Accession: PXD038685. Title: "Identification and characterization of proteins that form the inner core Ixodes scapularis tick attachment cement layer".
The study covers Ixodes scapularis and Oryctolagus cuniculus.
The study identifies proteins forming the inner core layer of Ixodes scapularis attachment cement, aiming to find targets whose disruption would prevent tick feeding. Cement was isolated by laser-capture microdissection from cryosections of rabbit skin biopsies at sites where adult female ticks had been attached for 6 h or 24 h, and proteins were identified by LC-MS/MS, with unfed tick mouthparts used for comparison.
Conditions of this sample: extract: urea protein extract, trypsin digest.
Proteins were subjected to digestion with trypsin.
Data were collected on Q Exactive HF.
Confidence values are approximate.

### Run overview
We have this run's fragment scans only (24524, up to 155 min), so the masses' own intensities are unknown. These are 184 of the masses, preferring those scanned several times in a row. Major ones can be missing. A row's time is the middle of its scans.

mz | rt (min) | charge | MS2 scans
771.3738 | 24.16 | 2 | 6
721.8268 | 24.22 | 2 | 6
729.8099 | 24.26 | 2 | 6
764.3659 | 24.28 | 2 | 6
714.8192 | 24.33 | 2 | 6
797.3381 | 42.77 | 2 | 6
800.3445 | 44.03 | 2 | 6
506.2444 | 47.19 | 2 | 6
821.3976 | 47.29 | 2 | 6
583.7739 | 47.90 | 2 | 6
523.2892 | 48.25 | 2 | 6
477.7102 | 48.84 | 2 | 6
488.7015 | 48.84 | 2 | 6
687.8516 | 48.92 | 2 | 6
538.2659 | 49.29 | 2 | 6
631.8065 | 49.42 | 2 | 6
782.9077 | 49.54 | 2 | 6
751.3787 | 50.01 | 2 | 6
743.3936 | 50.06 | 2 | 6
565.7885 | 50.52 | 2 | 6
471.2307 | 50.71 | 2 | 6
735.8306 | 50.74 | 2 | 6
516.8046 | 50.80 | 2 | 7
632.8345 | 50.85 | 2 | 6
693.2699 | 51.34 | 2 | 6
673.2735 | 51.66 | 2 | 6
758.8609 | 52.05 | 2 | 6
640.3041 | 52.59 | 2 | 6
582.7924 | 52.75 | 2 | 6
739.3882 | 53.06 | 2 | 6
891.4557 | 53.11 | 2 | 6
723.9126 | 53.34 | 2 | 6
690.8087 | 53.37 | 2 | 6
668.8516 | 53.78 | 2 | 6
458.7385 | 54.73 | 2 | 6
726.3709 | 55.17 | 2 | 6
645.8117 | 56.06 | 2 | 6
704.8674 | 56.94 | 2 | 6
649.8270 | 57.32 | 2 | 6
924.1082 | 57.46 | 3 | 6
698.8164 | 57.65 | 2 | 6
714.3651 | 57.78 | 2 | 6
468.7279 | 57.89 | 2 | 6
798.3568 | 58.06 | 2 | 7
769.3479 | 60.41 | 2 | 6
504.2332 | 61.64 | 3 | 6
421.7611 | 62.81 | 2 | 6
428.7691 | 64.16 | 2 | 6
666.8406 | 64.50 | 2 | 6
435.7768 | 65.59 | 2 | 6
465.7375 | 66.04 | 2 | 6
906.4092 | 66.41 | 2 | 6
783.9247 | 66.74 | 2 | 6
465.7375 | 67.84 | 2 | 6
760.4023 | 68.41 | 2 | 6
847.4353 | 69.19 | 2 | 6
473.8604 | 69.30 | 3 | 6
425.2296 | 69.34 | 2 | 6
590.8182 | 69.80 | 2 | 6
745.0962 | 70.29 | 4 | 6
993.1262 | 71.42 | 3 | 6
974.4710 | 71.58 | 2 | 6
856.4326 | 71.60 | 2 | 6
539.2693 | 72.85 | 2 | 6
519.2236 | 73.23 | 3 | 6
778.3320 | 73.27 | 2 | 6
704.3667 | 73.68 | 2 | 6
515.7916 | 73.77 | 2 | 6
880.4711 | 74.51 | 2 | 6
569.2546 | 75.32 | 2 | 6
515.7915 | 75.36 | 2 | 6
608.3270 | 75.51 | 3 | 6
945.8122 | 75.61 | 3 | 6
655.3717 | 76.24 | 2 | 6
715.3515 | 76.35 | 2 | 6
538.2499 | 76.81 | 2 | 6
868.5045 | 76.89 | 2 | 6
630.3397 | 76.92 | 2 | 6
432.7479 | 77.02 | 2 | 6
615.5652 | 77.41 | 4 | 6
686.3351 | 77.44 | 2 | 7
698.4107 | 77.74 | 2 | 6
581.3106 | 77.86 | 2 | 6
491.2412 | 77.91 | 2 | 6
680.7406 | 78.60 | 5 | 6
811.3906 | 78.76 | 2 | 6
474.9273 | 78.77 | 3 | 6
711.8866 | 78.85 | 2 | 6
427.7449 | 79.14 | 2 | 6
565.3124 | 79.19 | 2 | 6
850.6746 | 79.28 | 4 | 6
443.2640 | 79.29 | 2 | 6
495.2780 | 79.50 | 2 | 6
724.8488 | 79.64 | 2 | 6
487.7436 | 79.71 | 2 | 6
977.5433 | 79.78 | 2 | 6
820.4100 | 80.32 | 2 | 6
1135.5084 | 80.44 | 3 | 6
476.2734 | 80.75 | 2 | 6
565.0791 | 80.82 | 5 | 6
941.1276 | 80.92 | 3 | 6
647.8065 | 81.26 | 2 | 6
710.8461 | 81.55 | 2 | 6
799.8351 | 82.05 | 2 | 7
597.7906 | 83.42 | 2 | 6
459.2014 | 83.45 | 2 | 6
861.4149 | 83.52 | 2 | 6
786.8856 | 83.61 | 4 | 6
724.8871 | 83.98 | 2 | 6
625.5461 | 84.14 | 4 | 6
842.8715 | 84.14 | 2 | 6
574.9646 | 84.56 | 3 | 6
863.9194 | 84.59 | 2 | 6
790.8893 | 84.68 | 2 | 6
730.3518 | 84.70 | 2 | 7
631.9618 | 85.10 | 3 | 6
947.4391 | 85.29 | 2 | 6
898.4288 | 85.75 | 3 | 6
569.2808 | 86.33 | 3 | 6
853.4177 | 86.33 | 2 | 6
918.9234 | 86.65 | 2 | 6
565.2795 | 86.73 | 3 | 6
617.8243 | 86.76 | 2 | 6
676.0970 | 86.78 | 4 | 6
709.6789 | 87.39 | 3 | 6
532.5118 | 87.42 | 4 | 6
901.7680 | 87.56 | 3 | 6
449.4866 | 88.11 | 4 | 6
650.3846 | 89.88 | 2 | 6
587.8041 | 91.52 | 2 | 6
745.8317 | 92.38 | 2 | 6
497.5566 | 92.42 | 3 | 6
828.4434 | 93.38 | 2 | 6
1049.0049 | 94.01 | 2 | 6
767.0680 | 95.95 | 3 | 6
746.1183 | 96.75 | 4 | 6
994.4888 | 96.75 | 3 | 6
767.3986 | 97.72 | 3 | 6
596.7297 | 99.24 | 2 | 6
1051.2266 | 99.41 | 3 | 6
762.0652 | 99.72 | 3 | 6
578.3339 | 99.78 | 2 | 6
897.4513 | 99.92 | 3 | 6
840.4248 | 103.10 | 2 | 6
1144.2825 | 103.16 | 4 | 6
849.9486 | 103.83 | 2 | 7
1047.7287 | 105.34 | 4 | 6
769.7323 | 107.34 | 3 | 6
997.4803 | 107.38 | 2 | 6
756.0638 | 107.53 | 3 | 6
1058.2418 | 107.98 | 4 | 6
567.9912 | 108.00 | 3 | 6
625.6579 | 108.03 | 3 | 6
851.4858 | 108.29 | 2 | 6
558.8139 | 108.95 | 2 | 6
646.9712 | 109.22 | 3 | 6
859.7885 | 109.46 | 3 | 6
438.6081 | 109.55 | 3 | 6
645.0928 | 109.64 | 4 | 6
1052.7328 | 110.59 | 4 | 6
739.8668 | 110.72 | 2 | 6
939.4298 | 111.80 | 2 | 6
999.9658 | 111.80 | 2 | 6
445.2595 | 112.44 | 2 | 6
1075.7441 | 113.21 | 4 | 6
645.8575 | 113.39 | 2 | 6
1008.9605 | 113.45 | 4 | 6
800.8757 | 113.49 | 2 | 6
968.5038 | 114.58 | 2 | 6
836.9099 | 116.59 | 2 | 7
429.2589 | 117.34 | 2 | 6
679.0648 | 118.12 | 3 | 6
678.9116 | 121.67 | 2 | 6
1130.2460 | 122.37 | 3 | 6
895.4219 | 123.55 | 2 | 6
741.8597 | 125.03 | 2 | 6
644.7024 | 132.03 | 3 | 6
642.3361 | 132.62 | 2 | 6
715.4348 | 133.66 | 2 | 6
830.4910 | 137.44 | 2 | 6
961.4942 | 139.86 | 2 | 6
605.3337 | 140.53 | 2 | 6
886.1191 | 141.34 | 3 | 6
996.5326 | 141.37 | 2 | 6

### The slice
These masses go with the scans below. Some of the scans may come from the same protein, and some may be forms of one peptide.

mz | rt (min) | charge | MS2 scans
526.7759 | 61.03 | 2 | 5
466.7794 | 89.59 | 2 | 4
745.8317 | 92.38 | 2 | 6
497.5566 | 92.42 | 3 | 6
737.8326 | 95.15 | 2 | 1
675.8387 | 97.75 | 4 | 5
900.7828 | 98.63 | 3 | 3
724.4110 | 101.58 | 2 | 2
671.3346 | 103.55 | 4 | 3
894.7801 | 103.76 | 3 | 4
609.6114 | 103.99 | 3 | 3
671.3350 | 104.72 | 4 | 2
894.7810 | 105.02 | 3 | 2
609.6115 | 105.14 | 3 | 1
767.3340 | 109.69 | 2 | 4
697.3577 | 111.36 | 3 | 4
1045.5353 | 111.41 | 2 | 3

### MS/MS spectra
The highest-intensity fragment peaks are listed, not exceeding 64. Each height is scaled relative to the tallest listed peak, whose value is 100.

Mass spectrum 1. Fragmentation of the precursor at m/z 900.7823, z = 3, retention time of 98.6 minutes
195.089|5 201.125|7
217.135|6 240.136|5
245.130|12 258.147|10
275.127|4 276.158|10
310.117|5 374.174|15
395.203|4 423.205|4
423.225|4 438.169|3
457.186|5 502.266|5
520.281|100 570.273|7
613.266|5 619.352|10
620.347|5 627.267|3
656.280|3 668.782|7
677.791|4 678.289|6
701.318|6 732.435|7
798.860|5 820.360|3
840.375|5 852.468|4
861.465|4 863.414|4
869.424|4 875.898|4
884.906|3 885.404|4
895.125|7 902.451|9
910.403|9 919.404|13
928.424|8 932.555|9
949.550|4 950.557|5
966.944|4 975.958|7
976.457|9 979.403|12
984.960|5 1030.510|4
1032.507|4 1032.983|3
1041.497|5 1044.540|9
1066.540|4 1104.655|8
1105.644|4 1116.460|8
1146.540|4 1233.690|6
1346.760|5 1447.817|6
Assigned peaks: 276.158 (y(2) +EK) | 423.225 (y(3) +F) | 520.281 (y(4) +P) | 619.352 (y(5) +V) | 732.435 (y(6) +L) | 932.555 (y(8) +SI) | 1104.655 (y(10) +TA) | 1233.690 (y(11) +E) | 1346.760 (y(12) +I) | 1447.817 (y(13) +T) | 861.465 (y(15) 2+ +HH) | 423.205 (b(4)) | 570.273 (b(5) +F) | 979.403 (b(8) +M[+15.9949]FD) | 1116.460 (b(9) +H) | 627.267 (b(10) 2+ +H) | 677.791 (b(11) 2+ +T) | 798.860 (b(13) 2+ +IE) | 884.906 (b(15) 2+ +TA) | 928.424 (b(16) 2+ +S) | 984.960 (b(17) 2+ +I) | 1041.497 (b(18) 2+ +L) | 502.266 (y(4)-H2O) | 852.468 (y(15)-H2O 2+) | 668.782 (b(11)-H2O 2+) | 840.375 (b(14)-H2O 2+) | 875.898 (b(15)-H2O 2+) | 919.404 (b(16)-H2O 2+) | 975.958 (b(17)-H2O 2+) | 976.457 (b(17)-NH3 2+) | 1032.507 (b(18)-H2O 2+) | 1032.983 (b(18)-NH3 2+) | 201.125 (a(2)) | 258.147 (a(3)) | 895.125 (precursor-NH3 3+) | 195.089 (GH internal) | 217.135 (PF-CO internal) | 245.130 (PF internal) | 275.127 (HH internal) | 310.117 (N[+0.9840]GH internal) | 374.174 (PFE internal) | 457.186 (N[+0.9840]GHF internal) | 678.289 (b(11) 2+ 13C) | 885.404 (b(15) 2+ 13C)
Shortlist: {"IN[+0.9840]GHFM[+15.9949]FDHHTIETASILVPFEK": "good"}
Protein: Putative vitellogenin-1 (A0A4D5RGV6)

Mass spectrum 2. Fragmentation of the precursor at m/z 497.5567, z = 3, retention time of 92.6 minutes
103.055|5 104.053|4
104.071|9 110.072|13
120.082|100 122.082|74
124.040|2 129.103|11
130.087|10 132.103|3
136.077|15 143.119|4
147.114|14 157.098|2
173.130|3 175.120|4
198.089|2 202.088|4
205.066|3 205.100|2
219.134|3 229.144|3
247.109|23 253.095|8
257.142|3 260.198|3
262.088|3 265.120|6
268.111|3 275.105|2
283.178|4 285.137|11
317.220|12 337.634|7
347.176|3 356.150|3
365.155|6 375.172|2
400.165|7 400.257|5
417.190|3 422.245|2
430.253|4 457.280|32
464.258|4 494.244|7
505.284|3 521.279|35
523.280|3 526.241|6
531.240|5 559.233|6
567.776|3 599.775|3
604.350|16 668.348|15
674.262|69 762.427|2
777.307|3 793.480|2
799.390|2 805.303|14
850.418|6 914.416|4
Assigned peaks: 147.114 (y(1) +K) | 260.198 (y(2) +I) | 317.220 (y(3) +G) | 464.258 (y(4) +M[+15.9949]) | 521.279 (y(5) +G) | 668.348 (y(6) +F) | 799.390 (y(7) +M) | 914.416 (y(8) +D) | 526.241 (y(9) 2+ +H) | 599.775 (y(10) 2+ +F) | 129.103 (y(1)-H2O) | 130.087 (y(1)-NH3) | 400.257 (y(4)-CH4SO) | 457.280 (y(5)-CH4SO) | 604.350 (y(6)-CH4SO) | 850.418 (y(8)-CH4SO) | 494.244 (y(9)-CH4SO 2+) | 567.776 (y(10)-CH4SO 2+) | 275.105 (b(2)-H2O) | 559.233 (b(4)-H2O) | 674.262 (b(5)-H2O) | 337.634 (b(5)-H2O 2+) | 805.303 (b(6)-H2O) | 265.120 (a(2)) | 205.066 (GM[+15.9949] internal) | 205.100 (FG internal) | 253.095 (HD internal) | 257.142 (FH-CO internal) | 262.088 (GM[+15.9949]G internal) | 285.137 (FH internal) | 375.172 (GM[+15.9949]GI internal) | 400.165 (FHD internal) | 104.053 (imm. M) | 110.072 (imm. H) | 120.082 (imm. F) | 136.077 (imm. Y)
Shortlist: {"EYFHDMFGM[+15.9949]GIK": "firm"}
Protein: Putative vitellogenin-1 (A0A4D5RGV6)

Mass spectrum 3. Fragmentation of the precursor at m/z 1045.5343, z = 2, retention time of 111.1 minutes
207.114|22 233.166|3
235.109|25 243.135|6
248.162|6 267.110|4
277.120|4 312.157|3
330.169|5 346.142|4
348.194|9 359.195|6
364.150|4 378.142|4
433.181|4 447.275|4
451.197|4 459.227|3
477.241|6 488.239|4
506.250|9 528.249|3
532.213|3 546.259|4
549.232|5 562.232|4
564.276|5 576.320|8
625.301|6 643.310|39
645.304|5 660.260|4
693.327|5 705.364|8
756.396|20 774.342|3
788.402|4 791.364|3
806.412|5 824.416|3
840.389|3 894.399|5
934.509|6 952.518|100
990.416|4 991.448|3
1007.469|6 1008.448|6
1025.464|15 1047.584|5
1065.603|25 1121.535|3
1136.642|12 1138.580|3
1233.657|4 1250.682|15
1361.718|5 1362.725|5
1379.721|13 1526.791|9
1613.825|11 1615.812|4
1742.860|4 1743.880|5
Assigned peaks: 248.162 (y(2) +TK) | 506.250 (y(4) +EE) | 643.310 (y(5) +H) | 756.396 (y(6) +I) | 952.518 (y(8) +PV) | 1065.603 (y(9) +L) | 1136.642 (y(10) +A) | 1250.682 (y(11) +N) | 1379.721 (y(12) +E) | 1526.791 (y(13) +F) | 1613.825 (y(14) +S) | 1742.860 (y(15) +E) | 235.109 (b(2) +SF) | 348.194 (b(3) +I) | 477.241 (b(4) +E) | 564.276 (b(5) +S) | 840.389 (b(7) +FE) | 1025.464 (b(9) +NA) | 359.195 (y(3)-H2O) | 488.239 (y(4)-H2O) | 625.301 (y(5)-H2O) | 934.509 (y(8)-H2O) | 1047.584 (y(9)-H2O) | 1233.657 (y(11)-NH3) | 1361.718 (y(12)-H2O) | 459.227 (b(4)-H2O) | 546.259 (b(5)-H2O) | 693.327 (b(6)-H2O) | 1008.448 (b(9)-NH3) | 1121.535 (b(10)-NH3) | 207.114 (a(2)) | 243.135 (IE internal) | 267.110 (HE internal) | 277.120 (FE internal) | 312.157 (IES-H2O internal) | 330.169 (IES internal) | 346.142 (ESF-H2O internal) | 364.150 (ESF internal) | 447.275 (PVIH internal) | 576.320 (PVIHE internal) | 705.364 (PVIHEE internal) | 1362.725 (y(12)-H2O 13C)
Shortlist: {"SFIESFENALPVIHEETK": "firm"}
Protein: Putative vitellogenin-1 (A0A4D5RGV6)

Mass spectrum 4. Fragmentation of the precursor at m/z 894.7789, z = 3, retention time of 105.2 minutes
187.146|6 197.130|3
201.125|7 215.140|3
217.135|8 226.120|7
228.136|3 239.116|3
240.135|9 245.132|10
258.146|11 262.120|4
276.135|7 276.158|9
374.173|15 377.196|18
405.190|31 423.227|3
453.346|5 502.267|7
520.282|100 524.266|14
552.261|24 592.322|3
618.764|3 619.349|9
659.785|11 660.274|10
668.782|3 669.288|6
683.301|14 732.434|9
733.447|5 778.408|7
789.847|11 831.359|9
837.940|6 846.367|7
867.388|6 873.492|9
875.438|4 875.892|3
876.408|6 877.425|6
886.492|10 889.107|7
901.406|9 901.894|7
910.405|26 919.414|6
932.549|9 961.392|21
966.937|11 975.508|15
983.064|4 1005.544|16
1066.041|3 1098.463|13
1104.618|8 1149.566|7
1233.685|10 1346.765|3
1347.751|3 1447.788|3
Relative to scan 1, this peptide measures about 18.01 Da lighter. Recurring here: that scan's y(2), y(3), y(4), y(5), y(6), y(8), y(11) and y(12). Moved by the same mass, divided by the ion's charge: scan 1's b(4) to 405.190, b(5) to 552.261, b(8) to 961.392, b(9) to 1098.463, b(11) 2+ to 668.782.
Assigned peaks: 276.158 (y(2) +EK) | 423.227 (y(3) +F) | 520.282 (y(4) +P) | 619.349 (y(5) +V) | 732.434 (y(6) +L) | 932.549 (y(8) +SI) | 1233.685 (y(11) +ETA) | 1346.765 (y(12) +I) | 1066.041 (y(18) 2+) | 405.190 (b(4)) | 552.261 (b(5) +F) | 846.367 (b(7) +M[+15.9949]F) | 961.392 (b(8) +D) | 1098.463 (b(9) +H) | 668.782 (b(11) 2+ +HT) | 789.847 (b(13) 2+ +IE) | 875.892 (b(15) 2+ +TA) | 919.414 (b(16) 2+ +S) | 258.146 (y(2)-H2O) | 502.267 (y(4)-H2O) | 659.785 (b(11)-H2O 2+) | 660.274 (b(11)-NH3 2+) | 831.359 (b(14)-H2O 2+) | 867.388 (b(15)-NH3 2+) | 910.405 (b(16)-H2O 2+) | 966.937 (b(17)-H2O 2+) | 240.135 (a(3)) | 377.196 (a(4)) | 524.266 (a(5)) | 889.107 (precursor-NH3 3+) | 187.146 (TI-CO internal) | 197.130 (VP internal) | 201.125 (SI internal) | 215.140 (TI internal) | 217.135 (PF-CO internal) | 239.116 (HT internal) | 245.132 (PF internal) | 374.173 (PFE internal)
Shortlist: {"IN[-17.0265]GHFM[+15.9949]FDHHTIETASILVPFEK": "tentative"}
Protein: Putative vitellogenin-1 (A0A4D5RGV6), if the peptide is right

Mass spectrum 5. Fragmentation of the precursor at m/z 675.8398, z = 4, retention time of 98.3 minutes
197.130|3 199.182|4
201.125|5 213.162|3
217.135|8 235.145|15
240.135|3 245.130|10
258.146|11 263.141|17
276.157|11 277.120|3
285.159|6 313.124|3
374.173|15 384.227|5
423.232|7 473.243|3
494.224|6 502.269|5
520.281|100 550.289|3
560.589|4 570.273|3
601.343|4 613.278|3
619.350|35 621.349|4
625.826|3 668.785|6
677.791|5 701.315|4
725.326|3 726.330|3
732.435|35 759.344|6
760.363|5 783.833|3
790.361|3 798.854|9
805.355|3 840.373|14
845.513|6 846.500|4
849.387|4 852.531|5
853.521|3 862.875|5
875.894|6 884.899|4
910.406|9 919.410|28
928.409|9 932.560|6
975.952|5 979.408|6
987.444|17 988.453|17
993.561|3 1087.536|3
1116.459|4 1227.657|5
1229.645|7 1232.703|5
The same neutral mass as scan 1, at another charge and at about the same time. Recurring here: that scan's b(15) 2+, b(16) 2+, y(2), y(3), y(4), y(5), y(6) and y(8).
Assigned peaks: 276.157 (y(2) +EK) | 423.232 (y(3) +F) | 520.281 (y(4) +P) | 619.350 (y(5) +V) | 732.435 (y(6) +L) | 845.513 (y(7) +I) | 932.560 (y(8) +S) | 570.273 (b(5)) | 979.408 (b(8) +M[+15.9949]FD) | 1116.459 (b(9) +H) | 677.791 (b(11) 2+ +HT) | 798.854 (b(13) 2+ +IE) | 849.387 (b(14) 2+ +T) | 884.899 (b(15) 2+ +A) | 928.409 (b(16) 2+ +S) | 502.269 (y(4)-H2O) | 601.343 (y(5)-H2O) | 668.785 (b(11)-H2O 2+) | 725.326 (b(12)-H2O 2+) | 840.373 (b(14)-H2O 2+) | 875.894 (b(15)-H2O 2+) | 919.410 (b(16)-H2O 2+) | 975.952 (b(17)-H2O 2+) | 201.125 (a(2)) | 258.146 (a(3)) | 197.130 (VP internal) | 213.162 (LV internal) | 217.135 (PF-CO internal) | 245.130 (PF internal) | 277.120 (FE internal) | 374.173 (PFE internal) | 473.243 (VPFE internal)
Shortlist: {"IN[+0.9840]GHFM[+15.9949]FDHHTIETASILVPFEK": "fair", "IN[+0.9840]GHFMFDH[+15.9949]HTIETASILVPFEK": "speculative"}
Positional isomers that this scan does not fully resolve.
Protein: Putative vitellogenin-1 (A0A4D5RGV6), if the peptide is right

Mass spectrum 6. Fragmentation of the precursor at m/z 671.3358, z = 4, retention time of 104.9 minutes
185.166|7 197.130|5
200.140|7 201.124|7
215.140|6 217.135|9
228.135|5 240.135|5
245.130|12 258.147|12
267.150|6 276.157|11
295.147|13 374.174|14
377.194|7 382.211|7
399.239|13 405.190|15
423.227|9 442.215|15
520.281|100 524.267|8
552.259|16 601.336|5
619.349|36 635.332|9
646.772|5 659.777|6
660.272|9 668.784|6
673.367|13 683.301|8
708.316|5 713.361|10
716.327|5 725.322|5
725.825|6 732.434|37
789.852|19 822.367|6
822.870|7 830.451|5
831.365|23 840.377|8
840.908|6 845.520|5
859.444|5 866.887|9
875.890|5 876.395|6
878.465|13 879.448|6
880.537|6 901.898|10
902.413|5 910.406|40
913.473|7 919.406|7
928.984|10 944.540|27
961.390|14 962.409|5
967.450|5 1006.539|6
Assigned peaks: 276.157 (y(2) +EK) | 423.227 (y(3) +F) | 520.281 (y(4) +P) | 619.349 (y(5) +V) | 732.434 (y(6) +L) | 845.520 (y(7) +I) | 405.190 (b(4)) | 552.259 (b(5) +F) | 961.390 (b(8) +M[+15.9949]FD) | 668.784 (b(11) 2+ +HHT) | 725.322 (b(12) 2+ +I) | 789.852 (b(13) 2+ +E) | 840.377 (b(14) 2+ +T) | 875.890 (b(15) 2+ +A) | 919.406 (b(16) 2+ +S) | 258.147 (y(2)-H2O) | 601.336 (y(5)-H2O) | 659.777 (b(11)-H2O 2+) | 660.272 (b(11)-NH3 2+) | 716.327 (b(12)-H2O 2+) | 831.365 (b(14)-H2O 2+) | 866.887 (b(15)-H2O 2+) | 910.406 (b(16)-H2O 2+) | 240.135 (a(3)) | 377.194 (a(4)) | 524.267 (a(5)) | 197.130 (VP internal) | 201.124 (SI internal) | 215.140 (TI internal) | 217.135 (PF-CO internal) | 245.130 (PF internal) | 374.174 (PFE internal) | 725.825 (b(12) 2+ 13C) | 876.395 (b(15) 2+ 13C)
Shortlist: {"IN[-17.0265]GHFM[+15.9949]FDHHTIETASILVPFEK": "tentative", "IN[-17.0265]GHFMFDH[+15.9949]HTIETASILVPFEK": "speculative", "IN[-17.0265]GHFMFDHH[+15.9949]TIETASILVPFEK": "speculative"}
Positional isomers that this scan does not fully resolve.
Protein: Putative vitellogenin-1 (A0A4D5RGV6), if the peptide is right

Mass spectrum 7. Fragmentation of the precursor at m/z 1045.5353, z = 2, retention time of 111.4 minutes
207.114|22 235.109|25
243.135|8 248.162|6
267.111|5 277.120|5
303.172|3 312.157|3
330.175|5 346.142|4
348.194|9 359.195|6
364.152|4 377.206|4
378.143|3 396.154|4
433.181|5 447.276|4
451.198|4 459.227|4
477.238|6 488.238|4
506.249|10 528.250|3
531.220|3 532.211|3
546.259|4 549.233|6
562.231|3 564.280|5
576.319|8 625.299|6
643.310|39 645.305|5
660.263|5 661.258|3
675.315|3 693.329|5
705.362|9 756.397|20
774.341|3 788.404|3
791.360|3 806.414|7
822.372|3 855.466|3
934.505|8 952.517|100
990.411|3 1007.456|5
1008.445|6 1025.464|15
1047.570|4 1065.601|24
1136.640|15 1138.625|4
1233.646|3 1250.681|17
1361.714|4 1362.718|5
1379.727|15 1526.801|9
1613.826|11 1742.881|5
Same precursor as scan 3 and at about the same time. Shared peaks include scan 3's y(8), y(9), y(10), y(11), y(12), y(13), y(14) and y(15).
Assigned peaks: 248.162 (y(2) +TK) | 377.206 (y(3) +E) | 506.249 (y(4) +E) | 643.310 (y(5) +H) | 756.397 (y(6) +I) | 855.466 (y(7) +V) | 952.517 (y(8) +P) | 1065.601 (y(9) +L) | 1136.640 (y(10) +A) | 1250.681 (y(11) +N) | 1379.727 (y(12) +E) | 1526.801 (y(13) +F) | 1613.826 (y(14) +S) | 1742.881 (y(15) +E) | 235.109 (b(2) +SF) | 348.194 (b(3) +I) | 477.238 (b(4) +E) | 1025.464 (b(9)) | 359.195 (y(3)-H2O) | 488.238 (y(4)-H2O) | 625.299 (y(5)-H2O) | 934.505 (y(8)-H2O) | 1233.646 (y(11)-NH3) | 1361.714 (y(12)-H2O) | 459.227 (b(4)-H2O) | 546.259 (b(5)-H2O) | 693.329 (b(6)-H2O) | 822.372 (b(7)-H2O) | 1007.456 (b(9)-H2O) | 1008.445 (b(9)-NH3) | 207.114 (a(2)) | 243.135 (IE internal) | 267.111 (HE internal) | 277.120 (FE internal) | 346.142 (ESF-H2O internal) | 364.152 (ESF internal) | 378.143 (HEE-H2O internal) | 396.154 (HEE internal) | 447.276 (PVIH internal) | 576.319 (PVIHE internal) | 705.362 (PVIHEE internal) | 1362.718 (y(12)-H2O 13C)
Shortlist: {"SFIESFENALPVIHEETK": "firm"}
Protein: Putative vitellogenin-1 (A0A4D5RGV6)

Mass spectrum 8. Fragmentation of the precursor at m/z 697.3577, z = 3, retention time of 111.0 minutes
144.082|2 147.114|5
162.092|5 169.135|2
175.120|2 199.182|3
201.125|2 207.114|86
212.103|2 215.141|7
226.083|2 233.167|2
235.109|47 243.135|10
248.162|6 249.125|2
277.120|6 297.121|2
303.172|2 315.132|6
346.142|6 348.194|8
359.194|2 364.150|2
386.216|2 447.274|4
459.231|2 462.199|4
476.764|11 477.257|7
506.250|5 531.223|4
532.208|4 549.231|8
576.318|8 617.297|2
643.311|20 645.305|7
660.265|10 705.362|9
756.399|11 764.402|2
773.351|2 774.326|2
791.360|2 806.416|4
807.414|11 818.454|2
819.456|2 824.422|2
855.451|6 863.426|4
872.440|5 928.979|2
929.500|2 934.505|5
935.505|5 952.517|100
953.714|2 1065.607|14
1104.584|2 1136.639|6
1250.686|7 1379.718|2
The same neutral mass as scan 3, at another charge and at about the same time. Recurring here: that scan's y(4), y(5), y(6), y(8), y(9), y(10), y(11) and y(12).
Assigned peaks: 147.114 (y(1) +K) | 248.162 (y(2) +T) | 506.250 (y(4) +EE) | 643.311 (y(5) +H) | 756.399 (y(6) +I) | 952.517 (y(8) +PV) | 476.764 (y(8) 2+) | 1065.607 (y(9) +L) | 1136.639 (y(10) +A) | 1250.686 (y(11) +N) | 1379.718 (y(12) +E) | 807.414 (y(14) 2+ +SF) | 235.109 (b(2) +SF) | 348.194 (b(3) +I) | 359.194 (y(3)-H2O) | 934.505 (y(8)-H2O) | 863.426 (y(15)-NH3 2+) | 459.231 (b(4)-H2O) | 207.114 (a(2)) | 215.141 (IE-CO internal) | 243.135 (IE internal) | 249.125 (FE-CO internal) | 277.120 (FE internal) | 297.121 (ENA-H2O internal) | 315.132 (ENA internal) | 346.142 (ESF-H2O internal) | 364.150 (ESF internal) | 447.274 (PVIH internal) | 462.199 (FENA internal) | 576.318 (PVIHE internal) | 705.362 (PVIHEE internal) | 935.505 (y(8)-H2O 13C)
Shortlist: {"SFIESFENALPVIHEETK": "firm"}
Protein: Putative vitellogenin-1 (A0A4D5RGV6)

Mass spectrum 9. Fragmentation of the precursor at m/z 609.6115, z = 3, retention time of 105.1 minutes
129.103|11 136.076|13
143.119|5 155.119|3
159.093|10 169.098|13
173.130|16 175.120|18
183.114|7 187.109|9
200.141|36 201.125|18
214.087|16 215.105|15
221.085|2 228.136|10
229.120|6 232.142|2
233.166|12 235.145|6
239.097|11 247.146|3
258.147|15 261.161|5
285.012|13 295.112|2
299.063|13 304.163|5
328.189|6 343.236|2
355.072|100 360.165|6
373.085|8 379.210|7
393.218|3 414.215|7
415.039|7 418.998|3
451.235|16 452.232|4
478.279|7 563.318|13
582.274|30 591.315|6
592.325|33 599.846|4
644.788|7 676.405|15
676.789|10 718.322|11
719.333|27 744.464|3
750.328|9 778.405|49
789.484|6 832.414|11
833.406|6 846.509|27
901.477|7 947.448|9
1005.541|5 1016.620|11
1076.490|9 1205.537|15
Assigned peaks: 175.120 (y(1) +R) | 304.163 (y(2) +E) | 451.235 (y(3) +F) | 582.274 (y(4) +M) | 719.333 (y(5) +H) | 832.414 (y(6) +L) | 947.448 (y(7) +D) | 1076.490 (y(8) +E) | 1205.537 (y(9) +E) | 676.789 (y(10) 2+ +M[+15.9949]) | 750.328 (y(11) 2+ +F) | 215.105 (b(2) +VD) | 328.189 (b(3) +I) | 644.788 (y(10)-CH4SO 2+) | 718.322 (y(11)-CH4SO 2+) | 187.109 (a(2))
Shortlist: {"VDIFM[+15.9949]EEDLHMFER": "firm"}
Protein: Putative vitellogenin-1 (A0A4D5RGV6)

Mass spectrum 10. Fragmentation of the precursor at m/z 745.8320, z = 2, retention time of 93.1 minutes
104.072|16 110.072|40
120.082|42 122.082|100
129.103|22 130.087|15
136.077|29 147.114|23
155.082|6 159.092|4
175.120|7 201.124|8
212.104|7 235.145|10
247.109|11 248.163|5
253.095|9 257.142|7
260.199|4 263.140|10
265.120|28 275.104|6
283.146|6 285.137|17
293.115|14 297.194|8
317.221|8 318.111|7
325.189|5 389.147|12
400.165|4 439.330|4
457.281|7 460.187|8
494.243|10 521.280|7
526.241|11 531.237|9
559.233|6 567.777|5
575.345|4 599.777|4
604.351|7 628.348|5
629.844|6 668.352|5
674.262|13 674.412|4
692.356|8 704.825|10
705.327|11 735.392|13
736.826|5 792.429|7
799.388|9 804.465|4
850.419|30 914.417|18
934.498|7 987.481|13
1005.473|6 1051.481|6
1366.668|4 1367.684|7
The same neutral mass as scan 2, at another charge. Shared peaks include scan 2's y(2), y(3), y(5), y(6), y(7), y(8), y(9) 2+ and y(10) 2+.
Assigned peaks: 147.114 (y(1) +K) | 260.199 (y(2) +I) | 317.221 (y(3) +G) | 521.280 (y(5) +GM[+15.9949]) | 668.352 (y(6) +F) | 799.388 (y(7) +M) | 914.417 (y(8) +D) | 1051.481 (y(9) +H) | 526.241 (y(9) 2+) | 599.777 (y(10) 2+ +F) | 293.115 (b(2) +EY) | 129.103 (y(1)-H2O) | 130.087 (y(1)-NH3) | 457.281 (y(5)-CH4SO) | 604.351 (y(6)-CH4SO) | 735.392 (y(7)-CH4SO) | 850.419 (y(8)-CH4SO) | 987.481 (y(9)-CH4SO) | 494.243 (y(9)-CH4SO 2+) | 567.777 (y(10)-CH4SO 2+) | 275.104 (b(2)-H2O) | 559.233 (b(4)-H2O) | 674.262 (b(5)-H2O) | 265.120 (a(2)) | 736.826 (precursor-H2O 2+) | 400.165 (FHD internal) | 110.072 (imm. H) | 120.082 (imm. F) | 136.077 (imm. Y)
Shortlist: {"EYFHDMFGM[+15.9949]GIK": "firm"}
Protein: Putative vitellogenin-1 (A0A4D5RGV6)

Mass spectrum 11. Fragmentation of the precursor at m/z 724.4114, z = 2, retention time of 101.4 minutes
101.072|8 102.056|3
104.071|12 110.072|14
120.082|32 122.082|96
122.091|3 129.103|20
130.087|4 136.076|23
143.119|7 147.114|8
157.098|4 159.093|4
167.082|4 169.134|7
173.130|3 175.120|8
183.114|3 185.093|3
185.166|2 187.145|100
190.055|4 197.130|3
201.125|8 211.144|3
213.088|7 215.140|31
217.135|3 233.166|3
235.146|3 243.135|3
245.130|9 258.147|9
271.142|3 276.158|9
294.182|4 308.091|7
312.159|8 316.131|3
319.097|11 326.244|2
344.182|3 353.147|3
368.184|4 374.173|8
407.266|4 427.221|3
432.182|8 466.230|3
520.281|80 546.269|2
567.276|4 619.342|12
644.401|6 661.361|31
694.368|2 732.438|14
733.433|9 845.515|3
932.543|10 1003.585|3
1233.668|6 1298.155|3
Relative to scan 1, this peptide measures about 1252.52 Da lighter. Recurring here: scan 1's y(2), y(4), y(5), y(6), y(8) and y(11).
Assigned peaks: 147.114 (y(1) +K) | 276.158 (y(2) +E) | 520.281 (y(4) +PF) | 619.342 (y(5) +V) | 732.438 (y(6) +L) | 845.515 (y(7) +I) | 932.543 (y(8) +S) | 1003.585 (y(9) +A) | 1233.668 (y(11) +ET) | 215.140 (b(2) +TI) | 344.182 (b(3) +E) | 129.103 (y(1)-H2O) | 130.087 (y(1)-NH3) | 258.147 (y(2)-H2O) | 197.130 (b(2)-H2O) | 427.221 (b(4)-H2O) | 187.145 (a(2)) | 173.130 (SI-CO internal) | 183.114 (SI-H2O internal) | 201.125 (SI internal) | 217.135 (PF-CO internal) | 243.135 (IE internal) | 245.130 (PF internal) | 326.244 (ILV internal) | 374.173 (PFE internal) | 102.056 (imm. E) | 120.082 (imm. F)
Shortlist: {"TIETASILVPFEK": "firm"}
Protein: Putative vitellogenin-1 (A0A4D5RGV6)

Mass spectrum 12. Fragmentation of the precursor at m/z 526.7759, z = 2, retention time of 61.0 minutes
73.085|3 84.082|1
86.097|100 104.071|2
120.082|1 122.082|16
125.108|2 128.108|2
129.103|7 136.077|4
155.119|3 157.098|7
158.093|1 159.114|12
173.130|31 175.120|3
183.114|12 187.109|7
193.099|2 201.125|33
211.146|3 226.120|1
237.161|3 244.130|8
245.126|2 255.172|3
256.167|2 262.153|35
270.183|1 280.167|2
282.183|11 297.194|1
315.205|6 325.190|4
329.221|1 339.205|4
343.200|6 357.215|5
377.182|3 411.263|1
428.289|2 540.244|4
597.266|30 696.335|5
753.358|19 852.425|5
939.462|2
Assigned peaks: 175.120 (y(1) +R) | 262.153 (y(2) +S) | 377.182 (y(3) +D) | 540.244 (y(4) +Y) | 597.266 (y(5) +G) | 696.335 (y(6) +V) | 753.358 (y(7) +G) | 852.425 (y(8) +V) | 939.462 (y(9) +S) | 201.125 (b(2) +IS) | 357.215 (b(4) +VG) | 158.093 (y(1)-NH3) | 245.126 (y(2)-NH3) | 183.114 (b(2)-H2O) | 282.183 (b(3)-H2O) | 339.205 (b(4)-H2O) | 173.130 (a(2)) | 329.221 (a(4)) | 129.103 (VG-CO internal) | 157.098 (VG internal) | 159.114 (SV-CO internal) | 187.109 (SV internal) | 226.120 (SVG-H2O internal) | 244.130 (SVG internal) | 256.167 (VGV internal) | 343.200 (SVGV internal) | 86.097 (imm. L/I) | 136.077 (imm. Y)
Shortlist: {"ISVGVGYDSR": "firm"}
Protein: Putative vitellogenin-1 (A0A4D5RGV6)

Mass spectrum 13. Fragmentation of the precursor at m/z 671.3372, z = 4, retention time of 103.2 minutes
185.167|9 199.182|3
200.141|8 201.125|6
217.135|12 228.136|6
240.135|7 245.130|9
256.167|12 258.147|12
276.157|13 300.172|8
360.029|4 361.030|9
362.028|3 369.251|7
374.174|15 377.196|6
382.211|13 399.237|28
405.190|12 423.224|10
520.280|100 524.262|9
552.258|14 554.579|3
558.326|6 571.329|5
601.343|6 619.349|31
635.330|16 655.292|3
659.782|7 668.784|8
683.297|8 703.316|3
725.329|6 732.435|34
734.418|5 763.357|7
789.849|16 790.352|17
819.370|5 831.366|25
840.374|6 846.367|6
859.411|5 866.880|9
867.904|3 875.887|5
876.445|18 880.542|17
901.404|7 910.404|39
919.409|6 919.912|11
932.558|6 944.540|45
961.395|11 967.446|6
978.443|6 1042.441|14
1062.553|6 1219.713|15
Relative to scan 1, the neutral mass is about 18.01 Da lighter. Recurring here: scan 1's y(2), y(3), y(4), y(5), y(6) and y(8). Shifted by that mass, divided by the ion's charge: scan 1's b(4) to 405.190, b(5) to 552.258, b(8) to 961.395, b(11) 2+ to 668.784, b(13) 2+ to 789.849.
Assigned peaks: 276.157 (y(2) +EK) | 423.224 (y(3) +F) | 520.280 (y(4) +P) | 619.349 (y(5) +V) | 732.435 (y(6) +L) | 932.558 (y(8) +SI) | 405.190 (b(4)) | 552.258 (b(5) +F) | 846.367 (b(7) +M[+15.9949]F) | 961.395 (b(8) +D) | 668.784 (b(11) 2+ +HHT) | 725.329 (b(12) 2+ +I) | 789.849 (b(13) 2+ +E) | 840.374 (b(14) 2+ +T) | 875.887 (b(15) 2+ +A) | 919.409 (b(16) 2+ +S) | 258.147 (y(2)-H2O) | 601.343 (y(5)-H2O) | 659.782 (b(11)-H2O 2+) | 831.366 (b(14)-H2O 2+) | 866.880 (b(15)-H2O 2+) | 910.404 (b(16)-H2O 2+) | 967.446 (b(17)-NH3 2+) | 240.135 (a(3)) | 377.196 (a(4)) | 524.262 (a(5)) | 201.125 (SI internal) | 217.135 (PF-CO internal) | 245.130 (PF internal) | 374.174 (PFE internal) | 790.352 (b(13) 2+ 13C) | 919.912 (b(16) 2+ 13C)
Shortlist: {"IN[-17.0265]GHFM[+15.9949]FDHHTIETASILVPFEK": "tentative"}
Protein: Putative vitellogenin-1 (A0A4D5RGV6), if the peptide is right

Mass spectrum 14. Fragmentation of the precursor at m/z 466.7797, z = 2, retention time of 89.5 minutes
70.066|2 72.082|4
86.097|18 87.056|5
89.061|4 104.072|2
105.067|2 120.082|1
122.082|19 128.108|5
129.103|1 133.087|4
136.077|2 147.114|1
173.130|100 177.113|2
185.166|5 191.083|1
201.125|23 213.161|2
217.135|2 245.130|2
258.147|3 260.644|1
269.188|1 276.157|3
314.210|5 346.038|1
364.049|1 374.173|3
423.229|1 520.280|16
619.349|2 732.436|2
Relative to scan 11, the neutral mass is about 515.26 Da lighter. Shared peaks include that scan's y(1), y(2), y(4), y(5) and y(6).
Assigned peaks: 147.114 (y(1) +K) | 276.157 (y(2) +E) | 423.229 (y(3) +F) | 520.280 (y(4) +P) | 260.644 (y(4) 2+) | 619.349 (y(5) +V) | 732.436 (y(6) +L) | 201.125 (b(2) +SI) | 314.210 (b(3) +L) | 129.103 (y(1)-H2O) | 258.147 (y(2)-H2O) | 173.130 (a(2)) | 185.166 (LV-CO internal) | 213.161 (LV internal) | 217.135 (PF-CO internal) | 245.130 (PF internal) | 374.173 (PFE internal) | 70.066 (imm. P) | 72.082 (imm. V) | 86.097 (imm. L/I) | 120.082 (imm. F)
Shortlist: {"SILVPFEK": "firm"}
Protein: Putative vitellogenin-1 (A0A4D5RGV6)

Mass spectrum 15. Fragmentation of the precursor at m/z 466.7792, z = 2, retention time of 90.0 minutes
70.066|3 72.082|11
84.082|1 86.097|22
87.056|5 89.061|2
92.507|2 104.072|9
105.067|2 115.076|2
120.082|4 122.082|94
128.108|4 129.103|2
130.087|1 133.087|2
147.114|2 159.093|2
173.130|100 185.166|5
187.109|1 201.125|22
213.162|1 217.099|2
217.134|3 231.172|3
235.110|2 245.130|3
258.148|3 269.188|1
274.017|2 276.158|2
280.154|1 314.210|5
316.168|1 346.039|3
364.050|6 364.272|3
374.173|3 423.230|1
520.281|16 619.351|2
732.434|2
Same precursor as scan 14. Shared peaks include scan 14's b(2), b(3), y(1), y(2), y(3), y(4), y(5) and y(6).
Assigned peaks: 147.114 (y(1) +K) | 276.158 (y(2) +E) | 423.230 (y(3) +F) | 520.281 (y(4) +P) | 619.351 (y(5) +V) | 732.434 (y(6) +L) | 201.125 (b(2) +SI) | 314.210 (b(3) +L) | 129.103 (y(1)-H2O) | 130.087 (y(1)-NH3) | 258.148 (y(2)-H2O) | 173.130 (a(2)) | 185.166 (LV-CO internal) | 213.162 (LV internal) | 217.134 (PF-CO internal) | 245.130 (PF internal) | 374.173 (PFE internal) | 70.066 (imm. P) | 72.082 (imm. V) | 84.082 (imm. K-NH3) | 86.097 (imm. L/I) | 120.082 (imm. F)
Shortlist: {"SILVPFEK": "firm"}
Protein: Putative vitellogenin-1 (A0A4D5RGV6)

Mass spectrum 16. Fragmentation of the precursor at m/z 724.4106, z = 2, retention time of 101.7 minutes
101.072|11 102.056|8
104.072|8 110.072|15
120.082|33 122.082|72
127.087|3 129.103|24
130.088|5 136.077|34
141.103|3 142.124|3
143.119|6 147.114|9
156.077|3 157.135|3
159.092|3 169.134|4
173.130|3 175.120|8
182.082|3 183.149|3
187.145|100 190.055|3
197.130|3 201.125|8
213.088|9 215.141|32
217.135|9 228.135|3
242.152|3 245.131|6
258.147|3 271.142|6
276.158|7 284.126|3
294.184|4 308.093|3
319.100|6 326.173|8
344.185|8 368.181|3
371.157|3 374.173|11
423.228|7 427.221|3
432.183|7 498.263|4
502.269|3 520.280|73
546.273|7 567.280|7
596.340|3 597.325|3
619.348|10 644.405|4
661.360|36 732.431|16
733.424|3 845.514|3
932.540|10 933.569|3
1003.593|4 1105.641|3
The same precursor as scan 11 and at about the same time. Recurring here: that scan's y(1), y(2), y(4), y(5), y(6), y(7), y(8) and y(9).
Assigned peaks: 147.114 (y(1) +K) | 276.158 (y(2) +E) | 423.228 (y(3) +F) | 520.280 (y(4) +P) | 619.348 (y(5) +V) | 732.431 (y(6) +L) | 845.514 (y(7) +I) | 932.540 (y(8) +S) | 1003.593 (y(9) +A) | 215.141 (b(2) +TI) | 344.185 (b(3) +E) | 129.103 (y(1)-H2O) | 130.088 (y(1)-NH3) | 258.147 (y(2)-H2O) | 502.269 (y(4)-H2O) | 197.130 (b(2)-H2O) | 326.173 (b(3)-H2O) | 427.221 (b(4)-H2O) | 498.263 (b(5)-H2O) | 187.145 (a(2)) | 173.130 (SI-CO internal) | 201.125 (SI internal) | 217.135 (PF-CO internal) | 245.131 (PF internal) | 374.173 (PFE internal) | 102.056 (imm. E) | 120.082 (imm. F)
Shortlist: {"TIETASILVPFEK": "firm"}
Protein: Putative vitellogenin-1 (A0A4D5RGV6)

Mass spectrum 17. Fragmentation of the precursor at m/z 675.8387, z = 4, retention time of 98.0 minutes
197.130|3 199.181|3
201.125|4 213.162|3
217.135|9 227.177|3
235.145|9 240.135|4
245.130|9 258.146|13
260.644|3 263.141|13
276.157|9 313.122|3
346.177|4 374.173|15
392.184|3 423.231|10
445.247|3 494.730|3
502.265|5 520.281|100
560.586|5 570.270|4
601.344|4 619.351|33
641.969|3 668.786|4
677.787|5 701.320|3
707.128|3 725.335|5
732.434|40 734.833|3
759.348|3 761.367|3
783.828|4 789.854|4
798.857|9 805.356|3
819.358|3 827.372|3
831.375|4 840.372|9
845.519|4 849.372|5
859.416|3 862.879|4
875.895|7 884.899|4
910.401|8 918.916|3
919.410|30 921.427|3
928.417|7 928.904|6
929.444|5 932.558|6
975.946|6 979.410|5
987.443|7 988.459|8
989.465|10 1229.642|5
Same neutral mass as scan 1, in a different charge state. Recurring here: that scan's b(15) 2+, b(16) 2+, y(2), y(3), y(4), y(5), y(6) and y(8).
Assigned peaks: 276.157 (y(2) +EK) | 423.231 (y(3) +F) | 520.281 (y(4) +P) | 260.644 (y(4) 2+) | 619.351 (y(5) +V) | 732.434 (y(6) +L) | 845.519 (y(7) +I) | 932.558 (y(8) +S) | 570.270 (b(5)) | 979.410 (b(8) +M[+15.9949]FD) | 677.787 (b(11) 2+ +HHT) | 798.857 (b(13) 2+ +IE) | 849.372 (b(14) 2+ +T) | 884.899 (b(15) 2+ +A) | 928.417 (b(16) 2+ +S) | 502.265 (y(4)-H2O) | 601.344 (y(5)-H2O) | 668.786 (b(11)-H2O 2+) | 725.335 (b(12)-H2O 2+) | 789.854 (b(13)-H2O 2+) | 840.372 (b(14)-H2O 2+) | 875.895 (b(15)-H2O 2+) | 919.410 (b(16)-H2O 2+) | 975.946 (b(17)-H2O 2+) | 201.125 (a(2)) | 258.146 (a(3)) | 197.130 (VP internal) | 199.181 (IL-CO internal) | 213.162 (LV internal) | 217.135 (PF-CO internal) | 227.177 (IL internal) | 245.130 (PF internal) | 374.173 (PFE internal)
Shortlist: {"IN[+0.9840]GHFM[+15.9949]FDHHTIETASILVPFEK": "fair", "IN[+0.9840]GHFMFDH[+15.9949]HTIETASILVPFEK": "speculative", "IN[+0.9840]GHFMFDHH[+15.9949]TIETASILVPFEK": "speculative"}
Positional isomers that this scan does not fully resolve.
Protein: Putative vitellogenin-1 (A0A4D5RGV6)

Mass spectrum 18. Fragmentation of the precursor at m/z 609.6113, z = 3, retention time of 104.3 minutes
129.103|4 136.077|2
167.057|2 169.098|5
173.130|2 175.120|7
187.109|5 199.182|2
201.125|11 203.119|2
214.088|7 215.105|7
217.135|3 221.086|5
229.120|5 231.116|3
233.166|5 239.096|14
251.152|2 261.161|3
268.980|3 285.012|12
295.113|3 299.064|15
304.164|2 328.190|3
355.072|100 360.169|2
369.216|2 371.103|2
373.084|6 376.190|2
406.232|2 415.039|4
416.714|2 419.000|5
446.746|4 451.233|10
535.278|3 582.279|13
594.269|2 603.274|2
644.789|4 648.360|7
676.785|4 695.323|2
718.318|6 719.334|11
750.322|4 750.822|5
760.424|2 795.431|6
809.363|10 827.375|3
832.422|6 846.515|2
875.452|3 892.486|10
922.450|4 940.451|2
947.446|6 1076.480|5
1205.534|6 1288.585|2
The same precursor as scan 9. The peaks in common include that scan's y(4), y(5), y(6), y(7), y(8), y(9), y(10) 2+ and y(11) 2+.
Assigned peaks: 175.120 (y(1) +R) | 304.164 (y(2) +E) | 451.233 (y(3) +F) | 582.279 (y(4) +M) | 719.334 (y(5) +H) | 360.169 (y(5) 2+) | 832.422 (y(6) +L) | 416.714 (y(6) 2+) | 947.446 (y(7) +D) | 1076.480 (y(8) +E) | 1205.534 (y(9) +E) | 603.274 (y(9) 2+) | 676.785 (y(10) 2+ +M[+15.9949]) | 750.322 (y(11) 2+ +F) | 215.105 (b(2) +VD) | 328.190 (b(3) +I) | 594.269 (y(9)-H2O 2+) | 644.789 (y(10)-CH4SO 2+) | 187.109 (a(2)) | 376.190 (DIF internal) | 750.822 (y(11) 2+ 13C)
Shortlist: {"VDIFM[+15.9949]EEDLHMFER": "firm"}
Protein: Putative vitellogenin-1 (A0A4D5RGV6)

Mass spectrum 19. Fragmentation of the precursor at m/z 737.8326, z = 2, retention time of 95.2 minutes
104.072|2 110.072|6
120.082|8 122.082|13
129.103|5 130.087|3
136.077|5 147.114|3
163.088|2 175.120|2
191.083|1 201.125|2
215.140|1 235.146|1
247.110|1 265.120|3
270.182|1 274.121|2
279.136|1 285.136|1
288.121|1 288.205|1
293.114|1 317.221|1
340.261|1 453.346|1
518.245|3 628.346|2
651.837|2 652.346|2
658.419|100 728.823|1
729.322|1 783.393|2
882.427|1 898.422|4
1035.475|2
Against scan 2, the neutral mass is about 16.00 Da lighter. Shared peaks include that scan's y(1) and y(3). Moved by the same mass, divided by the ion's charge: that scan's y(6) to 652.346, y(7) to 783.393, y(8) to 898.422, y(9) 2+ to 518.245.
Assigned peaks: 147.114 (y(1) +K) | 317.221 (y(3) +GI) | 652.346 (y(6) +FGM) | 783.393 (y(7) +M) | 898.422 (y(8) +D) | 1035.475 (y(9) +H) | 518.245 (y(9) 2+) | 293.114 (b(2) +EY) | 129.103 (y(1)-H2O) | 130.087 (y(1)-NH3) | 265.120 (a(2)) | 728.823 (precursor-H2O 2+) | 729.322 (precursor-NH3 2+) | 110.072 (imm. H) | 120.082 (imm. F) | 136.077 (imm. Y)
Shortlist: {"EYFHDMFGMGIK": "firm"}
Protein: Putative vitellogenin-1 (A0A4D5RGV6)

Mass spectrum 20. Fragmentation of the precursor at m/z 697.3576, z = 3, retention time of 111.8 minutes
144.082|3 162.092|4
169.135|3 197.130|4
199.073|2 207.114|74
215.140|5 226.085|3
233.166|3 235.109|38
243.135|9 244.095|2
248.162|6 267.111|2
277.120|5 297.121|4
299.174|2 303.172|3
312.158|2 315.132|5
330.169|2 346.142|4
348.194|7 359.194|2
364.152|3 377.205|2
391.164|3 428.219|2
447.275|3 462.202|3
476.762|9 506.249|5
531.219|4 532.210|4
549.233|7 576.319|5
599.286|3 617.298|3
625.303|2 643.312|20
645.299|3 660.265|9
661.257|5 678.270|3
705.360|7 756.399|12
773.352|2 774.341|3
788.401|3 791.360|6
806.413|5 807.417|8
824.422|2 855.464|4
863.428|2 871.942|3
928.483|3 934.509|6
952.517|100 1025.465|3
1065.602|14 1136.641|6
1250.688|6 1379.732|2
The same precursor as scan 8. The peaks in common include scan 8's y(6), y(8), y(8) 2+, y(9), y(10), y(11), y(12) and y(14) 2+.
Assigned peaks: 248.162 (y(2) +TK) | 377.205 (y(3) +E) | 506.249 (y(4) +E) | 643.312 (y(5) +H) | 756.399 (y(6) +I) | 855.464 (y(7) +V) | 952.517 (y(8) +P) | 476.762 (y(8) 2+) | 1065.602 (y(9) +L) | 1136.641 (y(10) +A) | 1250.688 (y(11) +N) | 1379.732 (y(12) +E) | 807.417 (y(14) 2+ +SF) | 871.942 (y(15) 2+ +E) | 928.483 (y(16) 2+ +I) | 235.109 (b(2) +SF) | 348.194 (b(3) +I) | 1025.465 (b(9)) | 359.194 (y(3)-H2O) | 625.303 (y(5)-H2O) | 934.509 (y(8)-H2O) | 863.428 (y(15)-NH3 2+) | 207.114 (a(2)) | 169.135 (PV-CO internal) | 197.130 (PV internal) | 215.140 (IE-CO internal) | 226.085 (EN-H2O internal) | 243.135 (IE internal) | 244.095 (EN internal) | 267.111 (HE internal) | 277.120 (FE internal) | 297.121 (ENA-H2O internal) | 299.174 (NAL internal) | 312.158 (IES-H2O internal) | 315.132 (ENA internal) | 330.169 (IES internal) | 346.142 (ESF-H2O internal) | 364.152 (ESF internal) | 391.164 (FEN internal) | 428.219 (ENAL internal) | 447.275 (PVIH internal) | 462.202 (FENA internal) | 576.319 (PVIHE internal) | 705.360 (PVIHEE internal)
Shortlist: {"SFIESFENALPVIHEETK": "firm"}
Protein: Putative vitellogenin-1 (A0A4D5RGV6)

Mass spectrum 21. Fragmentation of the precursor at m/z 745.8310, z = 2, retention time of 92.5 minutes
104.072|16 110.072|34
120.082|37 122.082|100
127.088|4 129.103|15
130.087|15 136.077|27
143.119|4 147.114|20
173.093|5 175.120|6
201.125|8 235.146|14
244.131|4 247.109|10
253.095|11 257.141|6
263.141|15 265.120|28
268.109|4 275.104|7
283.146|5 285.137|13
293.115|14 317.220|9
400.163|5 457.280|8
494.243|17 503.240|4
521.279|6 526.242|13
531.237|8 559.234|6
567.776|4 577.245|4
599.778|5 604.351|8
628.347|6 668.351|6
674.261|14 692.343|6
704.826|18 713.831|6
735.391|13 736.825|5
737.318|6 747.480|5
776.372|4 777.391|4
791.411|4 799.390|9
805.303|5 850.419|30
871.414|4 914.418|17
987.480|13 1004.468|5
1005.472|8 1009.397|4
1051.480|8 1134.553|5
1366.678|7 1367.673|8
Same neutral mass as scan 2, in a different charge state and at about the same time. Recurring here: that scan's y(1), y(3), y(5), y(6), y(7), y(8), y(9) 2+ and y(10) 2+.
Assigned peaks: 147.114 (y(1) +K) | 317.220 (y(3) +GI) | 521.279 (y(5) +GM[+15.9949]) | 668.351 (y(6) +F) | 799.390 (y(7) +M) | 914.418 (y(8) +D) | 1051.480 (y(9) +H) | 526.242 (y(9) 2+) | 599.778 (y(10) 2+ +F) | 293.115 (b(2) +EY) | 577.245 (b(4) +FH) | 129.103 (y(1)-H2O) | 130.087 (y(1)-NH3) | 457.280 (y(5)-CH4SO) | 604.351 (y(6)-CH4SO) | 735.391 (y(7)-CH4SO) | 850.419 (y(8)-CH4SO) | 987.480 (y(9)-CH4SO) | 494.243 (y(9)-CH4SO 2+) | 1134.553 (y(10)-CH4SO) | 567.776 (y(10)-CH4SO 2+) | 275.104 (b(2)-H2O) | 559.234 (b(4)-H2O) | 674.261 (b(5)-H2O) | 805.303 (b(6)-H2O) | 1009.397 (b(8)-H2O) | 265.120 (a(2)) | 713.831 (precursor-CH4SO 2+) | 736.825 (precursor-H2O 2+) | 737.318 (precursor-NH3 2+) | 253.095 (HD internal) | 257.141 (FH-CO internal) | 285.137 (FH internal) | 400.163 (FHD internal) | 110.072 (imm. H) | 120.082 (imm. F) | 136.077 (imm. Y)
Shortlist: {"EYFHDMFGM[+15.9949]GIK": "firm"}
Protein: Putative vitellogenin-1 (A0A4D5RGV6)

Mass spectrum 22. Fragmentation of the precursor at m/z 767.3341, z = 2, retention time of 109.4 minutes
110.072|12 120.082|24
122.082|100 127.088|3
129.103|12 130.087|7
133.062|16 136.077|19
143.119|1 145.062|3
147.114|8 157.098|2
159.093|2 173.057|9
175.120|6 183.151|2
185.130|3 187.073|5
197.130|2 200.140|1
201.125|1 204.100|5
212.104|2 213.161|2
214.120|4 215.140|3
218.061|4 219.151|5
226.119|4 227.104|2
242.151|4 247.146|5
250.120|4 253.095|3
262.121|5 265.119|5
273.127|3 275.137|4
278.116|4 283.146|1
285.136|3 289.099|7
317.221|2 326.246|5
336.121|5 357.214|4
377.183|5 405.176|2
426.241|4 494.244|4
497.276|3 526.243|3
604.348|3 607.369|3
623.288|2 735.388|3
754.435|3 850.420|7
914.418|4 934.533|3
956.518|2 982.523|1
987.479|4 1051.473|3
Assigned peaks: 147.114 (y(1) +K) | 317.221 (y(3) +GI) | 914.418 (y(8)) | 1051.473 (y(9) +H) | 526.243 (y(9) 2+) | 173.057 (b(1) +[+43.0058]-E) | 336.121 (b(2) +Y) | 129.103 (y(1)-H2O) | 130.087 (y(1)-NH3) | 735.388 (y(7)-CH4SO) | 850.420 (y(8)-CH4SO) | 987.479 (y(9)-CH4SO) | 494.244 (y(9)-CH4SO 2+) | 145.062 (a(1)) | 110.072 (imm. H) | 120.082 (imm. F) | 136.077 (imm. Y)
Shortlist: {"[+43.0058]-EYFHDM[+15.9949]FGMGIK": "tentative", "[+43.0058]-EYFHDMFGM[+15.9949]GIK": "speculative"}
Positional isomers that this scan does not fully resolve.
Protein: Putative vitellogenin-1 (A0A4D5RGV6), if the peptide is right

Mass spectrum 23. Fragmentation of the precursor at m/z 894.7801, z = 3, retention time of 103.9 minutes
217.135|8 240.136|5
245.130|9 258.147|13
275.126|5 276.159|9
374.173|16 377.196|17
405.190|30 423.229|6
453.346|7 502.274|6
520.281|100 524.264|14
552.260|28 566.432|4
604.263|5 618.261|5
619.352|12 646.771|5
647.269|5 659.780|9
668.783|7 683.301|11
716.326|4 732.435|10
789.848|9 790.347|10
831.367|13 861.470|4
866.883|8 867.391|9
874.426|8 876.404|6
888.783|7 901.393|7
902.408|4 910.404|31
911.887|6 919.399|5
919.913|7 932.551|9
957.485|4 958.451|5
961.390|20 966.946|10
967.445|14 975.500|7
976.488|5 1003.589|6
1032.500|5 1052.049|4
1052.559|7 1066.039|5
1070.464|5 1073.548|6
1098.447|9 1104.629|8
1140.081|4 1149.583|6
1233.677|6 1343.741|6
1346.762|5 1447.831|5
Against scan 1, the neutral mass is about 18.01 Da lighter. Recurring here: scan 1's y(4), y(5), y(6), y(8), y(11), y(12), y(13) and y(15) 2+. Shifted by that mass, divided by the ion's charge: scan 1's b(4) to 405.190, b(5) to 552.260, b(8) to 961.390, b(9) to 1098.447, b(10) 2+ to 618.261.
Assigned peaks: 276.159 (y(2) +EK) | 423.229 (y(3) +F) | 520.281 (y(4) +P) | 619.352 (y(5) +V) | 732.435 (y(6) +L) | 932.551 (y(8) +SI) | 1003.589 (y(9) +A) | 1104.629 (y(10) +T) | 1233.677 (y(11) +E) | 1346.762 (y(12) +I) | 1447.831 (y(13) +T) | 861.470 (y(15) 2+ +HH) | 1066.039 (y(18) 2+ +M[+15.9949]FD) | 405.190 (b(4)) | 552.260 (b(5) +F) | 961.390 (b(8) +M[+15.9949]FD) | 1098.447 (b(9) +H) | 618.261 (b(10) 2+ +H) | 668.783 (b(11) 2+ +T) | 789.848 (b(13) 2+ +IE) | 919.399 (b(16) 2+ +TAS) | 1032.500 (b(18) 2+ +IL) | 258.147 (y(2)-H2O) | 502.274 (y(4)-H2O) | 659.780 (b(11)-H2O 2+) | 716.326 (b(12)-H2O 2+) | 831.367 (b(14)-H2O 2+) | 866.883 (b(15)-H2O 2+) | 867.391 (b(15)-NH3 2+) | 910.404 (b(16)-H2O 2+) | 966.946 (b(17)-H2O 2+) | 967.445 (b(17)-NH3 2+) | 240.136 (a(3)) | 377.196 (a(4)) | 524.264 (a(5)) | 1070.464 (a(9)) | 888.783 (precursor-H2O 3+) | 217.135 (PF-CO internal) | 245.130 (PF internal) | 275.126 (HH internal) | 374.173 (PFE internal) | 790.347 (b(13) 2+ 13C)
Shortlist: {"IN[-17.0265]GHFM[+15.9949]FDHHTIETASILVPFEK": "fair"}
Protein: Putative vitellogenin-1 (A0A4D5RGV6), if the peptide is right

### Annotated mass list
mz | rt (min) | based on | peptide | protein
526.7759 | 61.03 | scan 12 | ISVGVGYDSR | Putative vitellogenin-1 (A0A4D5RGV6)
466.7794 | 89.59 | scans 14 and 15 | SILVPFEK | Putative vitellogenin-1 (A0A4D5RGV6)
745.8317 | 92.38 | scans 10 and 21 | EYFHDMFGM[+15.9949]GIK | Putative vitellogenin-1 (A0A4D5RGV6)
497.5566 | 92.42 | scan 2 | EYFHDMFGM[+15.9949]GIK | Putative vitellogenin-1 (A0A4D5RGV6)
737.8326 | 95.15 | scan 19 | EYFHDMFGMGIK | Putative vitellogenin-1 (A0A4D5RGV6)
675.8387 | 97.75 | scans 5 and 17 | IN[+0.9840]GHFM[+15.9949]FDHHTIETASILVPFEK (site uncertain) | Putative vitellogenin-1 (A0A4D5RGV6)
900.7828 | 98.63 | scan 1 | IN[+0.9840]GHFM[+15.9949]FDHHTIETASILVPFEK | Putative vitellogenin-1 (A0A4D5RGV6)
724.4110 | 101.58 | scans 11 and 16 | TIETASILVPFEK | Putative vitellogenin-1 (A0A4D5RGV6)
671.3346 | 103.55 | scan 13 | IN[-17.0265]GHFM[+15.9949]FDHHTIETASILVPFEK (uncertain) | Putative vitellogenin-1 (A0A4D5RGV6), if the peptide is right
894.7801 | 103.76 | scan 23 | IN[-17.0265]GHFM[+15.9949]FDHHTIETASILVPFEK (uncertain) | Putative vitellogenin-1 (A0A4D5RGV6), if the peptide is right
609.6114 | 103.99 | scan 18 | VDIFM[+15.9949]EEDLHMFER | Putative vitellogenin-1 (A0A4D5RGV6)
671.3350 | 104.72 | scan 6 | IN[-17.0265]GHFM[+15.9949]FDHHTIETASILVPFEK (only a guess) | Putative vitellogenin-1 (A0A4D5RGV6), if the peptide is right
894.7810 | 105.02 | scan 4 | IN[-17.0265]GHFM[+15.9949]FDHHTIETASILVPFEK (uncertain) | Putative vitellogenin-1 (A0A4D5RGV6), if the peptide is right
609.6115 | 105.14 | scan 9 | VDIFM[+15.9949]EEDLHMFER | Putative vitellogenin-1 (A0A4D5RGV6)
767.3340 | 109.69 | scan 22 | [+43.0058]-EYFHDM[+15.9949]FGMGIK (only a guess) | Putative vitellogenin-1 (A0A4D5RGV6), if the peptide is right
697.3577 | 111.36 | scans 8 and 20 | SFIESFENALPVIHEETK | Putative vitellogenin-1 (A0A4D5RGV6)
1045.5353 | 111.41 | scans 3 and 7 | SFIESFENALPVIHEETK | Putative vitellogenin-1 (A0A4D5RGV6)

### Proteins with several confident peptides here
- Scans 1, 2, 3, 7, 8, 9, 10, 11, 12, 14, 15, 16, 17, 18, 19, 20 and 21: 7 peptides of Putative vitellogenin-1 (A0A4D5RGV6). These scans cover residues 915-947 and 988-1031 of its 1693 residues. Scans 4, 5, 6, 13, 22 and 23 may belong here too.